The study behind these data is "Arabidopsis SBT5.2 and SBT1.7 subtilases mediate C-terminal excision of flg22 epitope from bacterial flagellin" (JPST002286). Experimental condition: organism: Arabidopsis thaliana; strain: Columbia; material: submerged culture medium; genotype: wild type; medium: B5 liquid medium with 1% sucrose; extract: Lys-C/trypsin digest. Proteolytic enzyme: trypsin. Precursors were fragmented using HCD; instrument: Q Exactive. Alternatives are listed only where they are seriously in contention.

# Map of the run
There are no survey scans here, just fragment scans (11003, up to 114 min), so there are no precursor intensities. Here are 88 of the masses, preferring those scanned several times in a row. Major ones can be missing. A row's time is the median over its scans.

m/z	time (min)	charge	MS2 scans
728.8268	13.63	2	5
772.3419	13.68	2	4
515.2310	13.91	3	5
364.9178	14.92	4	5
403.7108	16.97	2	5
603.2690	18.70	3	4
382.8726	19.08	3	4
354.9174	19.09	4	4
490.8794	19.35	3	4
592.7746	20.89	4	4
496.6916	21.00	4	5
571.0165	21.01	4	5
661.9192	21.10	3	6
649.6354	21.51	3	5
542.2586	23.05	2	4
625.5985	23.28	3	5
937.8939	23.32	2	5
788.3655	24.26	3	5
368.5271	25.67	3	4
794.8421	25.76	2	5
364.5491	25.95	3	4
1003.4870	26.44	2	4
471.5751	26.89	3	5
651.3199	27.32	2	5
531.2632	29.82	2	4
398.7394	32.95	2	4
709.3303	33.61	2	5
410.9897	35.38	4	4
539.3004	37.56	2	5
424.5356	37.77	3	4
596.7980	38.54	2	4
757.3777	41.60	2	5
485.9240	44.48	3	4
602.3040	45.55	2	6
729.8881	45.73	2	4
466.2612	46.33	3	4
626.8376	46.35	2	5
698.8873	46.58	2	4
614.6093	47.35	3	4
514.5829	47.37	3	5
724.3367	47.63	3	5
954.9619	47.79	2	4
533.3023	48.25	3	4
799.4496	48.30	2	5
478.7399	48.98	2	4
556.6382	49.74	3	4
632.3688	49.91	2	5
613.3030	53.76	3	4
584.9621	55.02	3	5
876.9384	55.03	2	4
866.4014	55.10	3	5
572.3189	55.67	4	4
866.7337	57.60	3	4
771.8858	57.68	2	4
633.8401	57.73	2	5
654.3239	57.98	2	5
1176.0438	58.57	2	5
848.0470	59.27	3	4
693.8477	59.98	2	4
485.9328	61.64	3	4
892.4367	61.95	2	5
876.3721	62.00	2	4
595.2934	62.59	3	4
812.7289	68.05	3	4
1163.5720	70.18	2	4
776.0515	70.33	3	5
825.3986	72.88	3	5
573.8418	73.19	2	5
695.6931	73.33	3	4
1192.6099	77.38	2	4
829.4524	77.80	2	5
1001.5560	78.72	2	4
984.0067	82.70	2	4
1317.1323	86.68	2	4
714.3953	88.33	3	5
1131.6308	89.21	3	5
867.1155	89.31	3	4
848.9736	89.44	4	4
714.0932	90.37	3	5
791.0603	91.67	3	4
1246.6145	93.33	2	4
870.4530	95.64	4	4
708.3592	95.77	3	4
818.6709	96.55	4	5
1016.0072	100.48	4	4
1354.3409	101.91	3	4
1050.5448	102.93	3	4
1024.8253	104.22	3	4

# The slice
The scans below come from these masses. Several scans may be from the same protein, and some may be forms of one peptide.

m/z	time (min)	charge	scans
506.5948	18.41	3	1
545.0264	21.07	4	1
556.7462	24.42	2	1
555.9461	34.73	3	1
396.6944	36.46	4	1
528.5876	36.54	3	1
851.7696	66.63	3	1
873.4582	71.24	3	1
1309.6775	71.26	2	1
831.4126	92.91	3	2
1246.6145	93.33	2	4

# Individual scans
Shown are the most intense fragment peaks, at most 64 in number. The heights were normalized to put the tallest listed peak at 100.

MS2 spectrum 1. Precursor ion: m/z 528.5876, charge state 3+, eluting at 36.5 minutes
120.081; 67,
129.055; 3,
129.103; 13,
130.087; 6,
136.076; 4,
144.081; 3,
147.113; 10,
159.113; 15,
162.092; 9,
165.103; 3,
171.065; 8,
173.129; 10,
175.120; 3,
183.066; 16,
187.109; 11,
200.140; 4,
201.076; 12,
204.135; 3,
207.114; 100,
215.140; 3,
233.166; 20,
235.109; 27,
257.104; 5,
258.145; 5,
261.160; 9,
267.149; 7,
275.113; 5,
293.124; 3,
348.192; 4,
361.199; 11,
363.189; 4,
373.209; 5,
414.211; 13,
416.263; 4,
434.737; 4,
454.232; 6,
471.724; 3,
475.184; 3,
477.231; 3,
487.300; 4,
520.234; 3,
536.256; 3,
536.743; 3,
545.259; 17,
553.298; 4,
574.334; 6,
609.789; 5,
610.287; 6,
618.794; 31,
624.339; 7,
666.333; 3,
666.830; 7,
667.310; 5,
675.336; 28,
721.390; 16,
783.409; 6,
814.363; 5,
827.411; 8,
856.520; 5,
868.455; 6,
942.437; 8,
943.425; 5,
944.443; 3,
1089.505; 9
Assignments: 207.11 [a2], 120.08 [immonium F], 618.79 [y10 2+], 675.34 [y11 2+], 235.11 [b2], 233.17 [int. FL-CO], 545.26 [y9 2+], 129.10 [y1-H2O], 414.21 [y7 2+], 147.11 [y1], 261.16 [int. FL], 1089.51 [y9], 827.41 [y7], 942.44 [y8], 130.09 [y1-NH3], 610.29 [y10-NH3 2+], 258.15 [y2-H2O], 609.79 [y10-H2O 2+], 363.19 [y3], 348.19 [b3], 536.26 [y9-H2O 2+], 666.33 [y11-H2O 2+], 536.74 [y9-NH3 2+], 477.23 [y4], 471.72 [y8 2+]
Rank 1: SFLFFDGRHNSEK
Confidence in the match: 90%
Other candidates: none found

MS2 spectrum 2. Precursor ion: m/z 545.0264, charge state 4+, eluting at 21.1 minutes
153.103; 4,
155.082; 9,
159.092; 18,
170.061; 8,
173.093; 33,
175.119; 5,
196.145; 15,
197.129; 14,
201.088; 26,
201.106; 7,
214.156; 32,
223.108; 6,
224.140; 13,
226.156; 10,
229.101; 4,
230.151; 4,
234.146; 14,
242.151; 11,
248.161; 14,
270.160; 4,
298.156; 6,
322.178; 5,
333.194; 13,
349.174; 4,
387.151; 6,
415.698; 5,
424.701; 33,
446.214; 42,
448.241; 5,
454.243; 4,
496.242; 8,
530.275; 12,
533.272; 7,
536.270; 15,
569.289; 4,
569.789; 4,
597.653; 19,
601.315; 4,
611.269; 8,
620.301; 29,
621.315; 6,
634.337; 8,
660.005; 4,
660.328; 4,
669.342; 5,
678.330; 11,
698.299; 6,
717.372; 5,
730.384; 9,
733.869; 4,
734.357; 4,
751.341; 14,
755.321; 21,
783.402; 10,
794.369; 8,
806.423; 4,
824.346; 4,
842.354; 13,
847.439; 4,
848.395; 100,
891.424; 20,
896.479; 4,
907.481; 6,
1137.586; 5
Assignments: 173.09 [a2], 201.09 [b2], 597.65 [y16 3+], 248.16 [y2], 678.33 [y6], 783.40 [y14 2+], 387.15 [b4], 907.48 [y8], 1137.59 [y10], 669.34 [y12 2+], 448.24 [y4], 569.79 [y10 2+ M+1], 806.42 [y7], 230.15 [y2-H2O], 454.24 [y8 2+], 733.87 [y13 2+], 847.44 [y15 2+], 569.29 [y10 2+], 660.33 [y6-H2O]
Rank 1: AEADPKVETVTETKTEAETK
Confidence in the match: 99%
Other candidates: none found
Probably co-isolated: WKGEC[Carbamidomethyl]ESGSDFDSK (3+), giving 234.15 [y2], 349.17 [y3], 496.24 [y4], 611.27 [y5], 698.30 [y6], 755.32 [y7], 842.35 [y8]

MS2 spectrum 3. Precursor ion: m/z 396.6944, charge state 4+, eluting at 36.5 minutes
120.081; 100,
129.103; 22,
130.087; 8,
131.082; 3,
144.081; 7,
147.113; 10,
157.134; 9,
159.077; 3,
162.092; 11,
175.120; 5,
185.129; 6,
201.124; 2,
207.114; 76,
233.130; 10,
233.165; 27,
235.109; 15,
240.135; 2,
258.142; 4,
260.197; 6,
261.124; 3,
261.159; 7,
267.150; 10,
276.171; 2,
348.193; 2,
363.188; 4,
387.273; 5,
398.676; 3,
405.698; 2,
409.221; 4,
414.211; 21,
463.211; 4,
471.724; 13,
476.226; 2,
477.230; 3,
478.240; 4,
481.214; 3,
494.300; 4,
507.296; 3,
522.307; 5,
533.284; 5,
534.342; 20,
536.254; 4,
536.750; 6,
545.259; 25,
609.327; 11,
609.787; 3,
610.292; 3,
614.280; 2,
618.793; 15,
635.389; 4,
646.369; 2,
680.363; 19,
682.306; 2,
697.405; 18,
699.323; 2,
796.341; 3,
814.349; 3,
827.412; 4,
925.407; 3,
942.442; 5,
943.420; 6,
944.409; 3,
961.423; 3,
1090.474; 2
The same neutral mass as scan 1, in a different charge state and at about the same time. Shared peaks include that scan's y3, y4, y7, y7 2+, y8, y8 2+, y9 2+ and y10 2+.
Assignments: 120.08 [immonium F], 207.11 [a2], 233.17 [int. FL-CO], 545.26 [y9 2+], 129.10 [y1-H2O], 414.21 [y7 2+], 618.79 [y10 2+], 235.11 [b2], 471.72 [y8 2+], 147.11 [y1], 130.09 [y1-NH3], 261.16 [int. FL], 536.75 [y9-NH3 2+], 942.44 [y8], 363.19 [y3], 463.21 [y8-NH3 2+], 827.41 [y7], 258.14 [y2-H2O], 536.25 [y9-H2O 2+], 477.23 [y4], 610.29 [y10-H2O 2+ M+1], 609.79 [y10-H2O 2+], 925.41 [y8-NH3], 405.70 [y7-NH3 2+], 348.19 [b3], 476.23 [int. FDGR]
Rank 1: SFLFFDGRHNSEK
Confidence in the match: 99%
Other candidates: none found

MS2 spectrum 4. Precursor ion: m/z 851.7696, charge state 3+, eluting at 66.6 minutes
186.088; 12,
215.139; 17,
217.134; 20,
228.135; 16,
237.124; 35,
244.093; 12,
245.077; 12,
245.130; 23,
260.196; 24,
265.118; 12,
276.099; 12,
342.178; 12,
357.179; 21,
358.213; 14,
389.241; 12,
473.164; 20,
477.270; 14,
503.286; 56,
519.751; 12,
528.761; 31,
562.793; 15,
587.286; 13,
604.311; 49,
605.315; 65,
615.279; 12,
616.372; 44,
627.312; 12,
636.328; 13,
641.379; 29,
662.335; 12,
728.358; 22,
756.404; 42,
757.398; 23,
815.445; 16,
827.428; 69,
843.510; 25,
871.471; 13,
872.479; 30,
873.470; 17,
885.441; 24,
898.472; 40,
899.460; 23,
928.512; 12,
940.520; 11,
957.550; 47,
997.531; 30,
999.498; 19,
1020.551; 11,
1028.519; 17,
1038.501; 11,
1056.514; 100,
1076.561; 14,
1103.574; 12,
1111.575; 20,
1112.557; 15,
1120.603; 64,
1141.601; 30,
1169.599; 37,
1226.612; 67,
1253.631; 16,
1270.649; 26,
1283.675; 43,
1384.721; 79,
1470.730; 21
Assignments: 1056.51 [b11], 1384.72 [y11], 1120.60 [y9], 503.29 [y4], 957.55 [y8], 616.37 [y5], 1283.68 [y10], 756.40 [b8], 1169.60 [b12], 237.12 [int. TY-CO], 528.76 [b11 2+], 1141.60 [a12], 641.38 [b7], 1270.65 [b13], 843.51 [y7], 885.44 [b9], 260.20 [y2], 899.46 [y15 2+], 357.18 [int. INE], 999.50 [b10], 215.14 [int. LT], 1028.52 [a11], 228.14 [int. NL], 1253.63 [b13-NH3], 627.31 [b13-NH3 2+], 265.12 [int. TY], 342.18 [int. NNL], 389.24 [y3], 244.09 [int. EN], 1103.57 [y9-NH3], 519.75 [b11-H2O 2+], 245.08 [int. DE], 940.52 [y8-NH3], 1038.50 [b11-H2O]
Rank 1: GRLTGGVDENGITYYNNLINELK
Confidence in the match: 99%
Other candidates: none found

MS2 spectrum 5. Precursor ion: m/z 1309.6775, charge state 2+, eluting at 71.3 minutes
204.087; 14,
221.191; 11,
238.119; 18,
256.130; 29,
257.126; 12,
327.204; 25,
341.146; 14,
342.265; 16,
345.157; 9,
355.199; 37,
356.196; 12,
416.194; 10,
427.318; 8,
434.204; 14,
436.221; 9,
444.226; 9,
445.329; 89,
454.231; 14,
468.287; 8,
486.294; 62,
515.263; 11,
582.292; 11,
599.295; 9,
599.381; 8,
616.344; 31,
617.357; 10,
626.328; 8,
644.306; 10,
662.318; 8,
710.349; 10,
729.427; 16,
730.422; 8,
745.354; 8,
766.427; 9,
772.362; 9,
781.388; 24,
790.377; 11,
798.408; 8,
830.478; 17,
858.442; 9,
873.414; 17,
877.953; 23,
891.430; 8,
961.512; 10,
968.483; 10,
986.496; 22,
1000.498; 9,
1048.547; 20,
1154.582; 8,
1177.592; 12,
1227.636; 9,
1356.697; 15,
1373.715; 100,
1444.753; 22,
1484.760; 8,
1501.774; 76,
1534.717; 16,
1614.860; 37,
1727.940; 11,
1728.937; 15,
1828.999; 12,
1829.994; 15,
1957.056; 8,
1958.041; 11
Assignments: 1373.72 [y12], 1501.77 [y14], 1614.86 [y15], 616.34 [y5], 986.50 [b11-H2O], 1444.75 [y13], 1048.55 [y9], 830.48 [y7], 873.41 [b10-H2O], 729.43 [y6], 1356.70 [y12-NH3], 1728.94 [y16 M+1], 1829.99 [y17 M+1], 434.20 [b5], 257.13 [int. QQ], 1829.00 [y17], 1177.59 [y10], 356.20 [int. LNQ], 1727.94 [y16], 515.26 [b6-H2O], 790.38 [b9], 961.51 [y8], 644.31 [b7-H2O], 416.19 [b5-H2O], 772.36 [b9-H2O], 1227.64 [b14-H2O], 345.16 [b4-H2O], 1957.06 [y19], 662.32 [b7], 1484.76 [y14-NH3], 891.43 [b10]
Rank 1: GASFAVEGATLLGAPVESMTLNQQVK
Confidence in the match: 99%
Other candidates: none found

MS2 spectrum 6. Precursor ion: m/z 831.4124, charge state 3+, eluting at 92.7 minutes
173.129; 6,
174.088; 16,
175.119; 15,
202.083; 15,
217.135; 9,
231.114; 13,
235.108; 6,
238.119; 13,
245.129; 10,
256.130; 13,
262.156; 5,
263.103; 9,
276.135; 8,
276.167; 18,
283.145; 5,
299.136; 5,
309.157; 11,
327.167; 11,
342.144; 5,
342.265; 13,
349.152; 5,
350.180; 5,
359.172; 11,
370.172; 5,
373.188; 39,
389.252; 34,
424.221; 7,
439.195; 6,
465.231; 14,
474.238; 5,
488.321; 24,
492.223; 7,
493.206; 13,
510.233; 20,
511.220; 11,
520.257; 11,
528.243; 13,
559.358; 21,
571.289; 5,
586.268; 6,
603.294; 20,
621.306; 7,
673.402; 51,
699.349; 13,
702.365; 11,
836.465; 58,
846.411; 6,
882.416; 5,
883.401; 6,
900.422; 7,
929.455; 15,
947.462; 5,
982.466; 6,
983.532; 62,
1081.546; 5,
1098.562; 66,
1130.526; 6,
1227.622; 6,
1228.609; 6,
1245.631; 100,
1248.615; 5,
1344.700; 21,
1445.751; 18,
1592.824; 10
Assignments: 1245.63 [y10], 1098.56 [y9], 983.53 [y8], 836.47 [y7], 673.40 [y6], 373.19 [int. PFQ], 389.25 [y3], 488.32 [y4], 1344.70 [y11], 559.36 [y5], 510.23 [b6-H2O], 276.17 [y2], 1445.75 [y12], 174.09 [a2], 175.12 [y1], 202.08 [b2], 238.12 [int. SPA-H2O], 528.24 [b6], 256.13 [int. SPA], 327.17 [int. PASA], 520.26 [int. PFQF], 511.22 [b6-NH3], 1592.82 [y13], 245.13 [int. PF], 263.10 [int. FD], 217.14 [int. PF-CO], 276.14 [int. FQ], 424.22 [int. PASAP], 621.31 [int. PFQFT], 900.42 [b9], 1228.61 [y10-NH3], 1130.53 [b11-H2O], 1227.62 [y10-H2O], 883.40 [b9-NH3], 439.20 [b5-H2O], 235.11 [int. FD-CO], 571.29 [int. PASAPF], 370.17 [b4], 349.15 [int. YNA], 882.42 [b9-H2O], 299.14 [b3]
Rank 1: NSPASAPFQFTVFDFYNAVLTR
Confidence in the match: 99%
Other candidates: none found

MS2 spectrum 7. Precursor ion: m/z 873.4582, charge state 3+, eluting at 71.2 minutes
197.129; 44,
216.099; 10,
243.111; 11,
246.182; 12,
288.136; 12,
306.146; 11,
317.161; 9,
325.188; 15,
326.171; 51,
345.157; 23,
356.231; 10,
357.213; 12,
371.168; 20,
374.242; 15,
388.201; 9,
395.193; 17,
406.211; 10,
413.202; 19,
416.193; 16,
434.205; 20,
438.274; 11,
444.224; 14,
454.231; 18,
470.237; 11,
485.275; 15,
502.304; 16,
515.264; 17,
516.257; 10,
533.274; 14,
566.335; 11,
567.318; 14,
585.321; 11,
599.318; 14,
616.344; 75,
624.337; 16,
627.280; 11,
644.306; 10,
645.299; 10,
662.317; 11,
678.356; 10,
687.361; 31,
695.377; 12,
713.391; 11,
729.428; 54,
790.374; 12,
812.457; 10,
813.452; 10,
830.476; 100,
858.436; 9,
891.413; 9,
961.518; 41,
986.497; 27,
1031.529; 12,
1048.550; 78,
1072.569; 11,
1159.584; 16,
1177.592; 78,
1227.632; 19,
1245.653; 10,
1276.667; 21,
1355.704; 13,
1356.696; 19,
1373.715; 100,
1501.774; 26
Same neutral mass as scan 5, in a different charge state and at about the same time. Recurring here: scan 5's y5, y6, y7, y8, y9, y10, y12 and y14.
Assignments: 830.48 [y7], 1373.72 [y12], 1177.59 [y10], 1048.55 [y9], 616.34 [y5], 729.43 [y6], 326.17 [int. PVE], 197.13 [int. PV], 961.52 [y8], 687.36 [y12 2+], 986.50 [b11-H2O], 1501.77 [y14], 345.16 [b4-H2O], 1276.67 [y11], 434.21 [b5], 371.17 [int. NQQ], 413.20 [int. PVES], 1356.70 [y12-NH3], 1227.63 [b14-H2O], 515.26 [b6-H2O], 416.19 [b5-H2O], 502.30 [y4], 1159.58 [y10-H2O], 485.28 [y4-NH3], 374.24 [y3], 325.19 [int. GAPV], 533.27 [b6], 599.32 [y5-NH3], 1355.70 [y12-H2O], 1031.53 [y9-NH3], 246.18 [y2], 357.21 [y3-NH3], 790.37 [b9], 288.14 [int. ASF-H2O], 662.32 [b7], 306.15 [int. ASF], 470.24 [int. NQQV], 243.11 [int. NQ], 1245.65 [b14], 678.36 [y12-H2O 2+], 644.31 [b7-H2O], 813.45 [y7-NH3], 216.10 [b3], 356.23 [y3-H2O], 406.21 [a5]
Rank 1: GASFAVEGATLLGAPVESMTLNQQVK
Confidence in the match: 99%
Other candidates: none found

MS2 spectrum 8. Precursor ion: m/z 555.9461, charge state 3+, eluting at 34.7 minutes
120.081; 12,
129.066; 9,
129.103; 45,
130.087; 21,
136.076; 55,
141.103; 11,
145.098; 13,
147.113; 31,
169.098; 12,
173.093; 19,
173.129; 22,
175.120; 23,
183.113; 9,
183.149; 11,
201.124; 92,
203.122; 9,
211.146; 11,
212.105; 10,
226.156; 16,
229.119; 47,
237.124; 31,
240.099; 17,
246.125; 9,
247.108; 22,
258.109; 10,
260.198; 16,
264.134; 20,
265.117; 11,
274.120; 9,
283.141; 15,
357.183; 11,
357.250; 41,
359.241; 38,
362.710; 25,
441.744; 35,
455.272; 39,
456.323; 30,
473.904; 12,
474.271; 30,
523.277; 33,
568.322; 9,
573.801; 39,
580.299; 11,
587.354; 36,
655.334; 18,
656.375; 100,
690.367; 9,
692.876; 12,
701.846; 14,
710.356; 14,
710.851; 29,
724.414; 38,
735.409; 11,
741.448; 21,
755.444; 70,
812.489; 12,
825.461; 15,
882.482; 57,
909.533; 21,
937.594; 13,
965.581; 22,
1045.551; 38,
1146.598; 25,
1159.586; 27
Assignments: 201.12 [a2], 882.48 [y8], 136.08 [immonium Y], 229.12 [b2], 573.80 [y10 2+], 724.41 [y6], 1045.55 [y9], 359.24 [y3], 587.35 [y5], 441.74 [y8 2+], 523.28 [y9 2+], 237.12 [int. YT-CO], 474.27 [y4], 710.85 [b12 2+], 362.71 [y6 2+], 1146.60 [y10], 175.12 [y1], 247.11 [int. YT-H2O], 655.33 [y11 2+], 240.10 [int. EQ-H2O], 825.46 [y7], 710.36 [y12-H2O 2+], 701.85 [b12-H2O 2+], 357.18 [b3], 265.12 [int. YT], 258.11 [int. EQ]
Rank 1: VEQYTYGTHLDIAR
Confidence in the match: 99%
Other candidates: none found

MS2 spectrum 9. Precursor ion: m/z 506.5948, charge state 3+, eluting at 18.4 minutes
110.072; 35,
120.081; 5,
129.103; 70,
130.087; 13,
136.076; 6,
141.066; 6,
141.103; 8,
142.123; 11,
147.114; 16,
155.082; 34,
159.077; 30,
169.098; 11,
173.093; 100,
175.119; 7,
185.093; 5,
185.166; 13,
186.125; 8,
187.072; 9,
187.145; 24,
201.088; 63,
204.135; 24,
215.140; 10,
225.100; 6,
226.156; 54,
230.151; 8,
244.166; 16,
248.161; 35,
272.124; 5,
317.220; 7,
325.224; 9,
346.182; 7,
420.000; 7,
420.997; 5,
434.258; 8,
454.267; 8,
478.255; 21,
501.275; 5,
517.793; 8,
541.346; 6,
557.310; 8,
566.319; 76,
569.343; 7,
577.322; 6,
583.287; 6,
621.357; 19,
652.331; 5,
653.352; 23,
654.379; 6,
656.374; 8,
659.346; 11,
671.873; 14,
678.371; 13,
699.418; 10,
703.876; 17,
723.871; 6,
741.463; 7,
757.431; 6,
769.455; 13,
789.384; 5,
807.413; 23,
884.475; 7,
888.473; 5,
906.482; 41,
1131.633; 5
Relative to scan 2, the neutral mass is about 659.31 Da lighter. Shared peaks include that scan's b2 and y2. Moved by the same mass, divided by the ion's charge: that scan's y7 to 147.11 (y1 here), y15 2+ to 517.79 (y9 2+ here).
Assignments: 173.09 [a2], 566.32 [y10 2+], 129.10 [y1-H2O], 201.09 [b2], 226.16 [int. PK], 906.48 [y8], 248.16 [y2], 159.08 [int. AD-CO], 807.41 [y7], 478.26 [y4], 147.11 [y1], 678.37 [y6], 130.09 [y1-NH3], 659.35 [y12 2+], 325.22 [int. PKV], 187.07 [int. AD], 557.31 [y10-H2O 2+], 230.15 [y2-H2O], 454.27 [int. PKVE], 517.79 [y9 2+], 577.32 [y5], 723.87 [y13 2+], 888.47 [y8-H2O], 1131.63 [y10], 272.12 [b3]
Rank 1: AEADPKVETVTETK
Confidence in the match: 99%
Other candidates: none found

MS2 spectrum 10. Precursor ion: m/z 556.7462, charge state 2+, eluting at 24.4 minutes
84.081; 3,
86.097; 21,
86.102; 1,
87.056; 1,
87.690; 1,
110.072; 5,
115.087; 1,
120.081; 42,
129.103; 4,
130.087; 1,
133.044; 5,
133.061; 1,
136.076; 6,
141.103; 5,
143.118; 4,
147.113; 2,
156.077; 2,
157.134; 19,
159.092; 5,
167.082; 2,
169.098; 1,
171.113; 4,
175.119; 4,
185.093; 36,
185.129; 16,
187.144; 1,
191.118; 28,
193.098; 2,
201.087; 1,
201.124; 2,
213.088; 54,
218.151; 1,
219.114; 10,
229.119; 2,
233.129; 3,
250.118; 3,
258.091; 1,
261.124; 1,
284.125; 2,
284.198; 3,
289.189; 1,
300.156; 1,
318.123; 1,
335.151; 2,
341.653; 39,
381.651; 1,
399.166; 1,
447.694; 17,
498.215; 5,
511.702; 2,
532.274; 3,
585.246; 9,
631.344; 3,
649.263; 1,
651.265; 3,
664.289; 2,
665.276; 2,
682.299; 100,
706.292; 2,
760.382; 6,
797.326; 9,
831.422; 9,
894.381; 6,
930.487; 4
Assignments: 682.30 [y5], 213.09 [int. PD], 120.08 [immonium F], 341.65 [y5 2+], 185.09 [int. PS], 191.12 [a2], 447.69 [y7 2+], 219.11 [b2], 585.25 [y4], 797.33 [y6], 894.38 [y7], 136.08 [immonium Y], 133.04 [immonium C(cam)], 498.22 [y3], 141.10 [int. AP-CO], 175.12 [y1], 664.29 [y5-H2O], 665.28 [y5-NH3], 335.15 [y2], 167.08 [int. PS-H2O], 284.13 [y4-H2O 2+], 399.17 [y6 2+], 318.12 [y2-NH3], 169.10 [int. AP]
Rank 1: FAPDPSYC[Carbamidomethyl]R
Confidence in the match: 99%
Other candidates: none found

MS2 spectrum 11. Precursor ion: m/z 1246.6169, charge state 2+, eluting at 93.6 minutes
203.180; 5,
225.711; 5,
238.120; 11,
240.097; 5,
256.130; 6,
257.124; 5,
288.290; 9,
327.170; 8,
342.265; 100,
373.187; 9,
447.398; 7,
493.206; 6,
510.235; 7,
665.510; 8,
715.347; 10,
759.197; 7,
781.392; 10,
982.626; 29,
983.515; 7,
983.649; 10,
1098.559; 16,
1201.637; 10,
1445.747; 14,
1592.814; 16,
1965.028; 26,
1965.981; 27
The same neutral mass as scan 6, at another charge. Recurring here: that scan's y9, y12 and y13.
Assignments: 1098.56 [y9], 1592.81 [y13], 1445.75 [y12], 238.12 [int. SPA-H2O], 373.19 [int. PFQ], 327.17 [int. PASA], 510.24 [b6-H2O], 256.13 [int. SPA]
Rank 1: NSPASAPFQFTVFDFYNAVLTR
Confidence in the match: 60%
Other candidates: none found

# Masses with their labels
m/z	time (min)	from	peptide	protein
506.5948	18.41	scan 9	AEADPKVETVTETK	CCH
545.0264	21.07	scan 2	AEADPKVETVTETKTEAETK	CCH
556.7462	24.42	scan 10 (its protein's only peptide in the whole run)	FAPDPSYC[Carbamidomethyl]R	PME20 (rests on one peptide)
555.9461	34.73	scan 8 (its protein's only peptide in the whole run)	VEQYTYGTHLDIAR	DUF2790 domain-containing protein (Q885K8) (rests on one peptide)
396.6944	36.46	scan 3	SFLFFDGRHNSEK	GLL22
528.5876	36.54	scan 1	SFLFFDGRHNSEK	GLL22
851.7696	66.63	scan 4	GRLTGGVDENGITYYNNLINELK	TGG4 (or a close relative)
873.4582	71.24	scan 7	GASFAVEGATLLGAPVESMTLNQQVK	GLL22
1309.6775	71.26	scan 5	GASFAVEGATLLGAPVESMTLNQQVK	GLL22
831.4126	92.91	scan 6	NSPASAPFQFTVFDFYNAVLTR	GLL22
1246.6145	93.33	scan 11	NSPASAPFQFTVFDFYNAVLTR (uncertain)	GLL22, if the peptide is right

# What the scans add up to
- Scans 1, 3, 5, 6 and 7: 3 peptides of GDSL esterase/lipase 22 (GLL22, Q1H583, Arabidopsis thaliana). These scans cover residues 109-134, 254-275 and 317-329 of its 391 residues. Scan 11 may belong here too.
- Scans 2 and 9: 2 peptides of Copper transport protein CCH (CCH, O82089, Arabidopsis thaliana). These scans cover residues 77-96 of its 121 residues.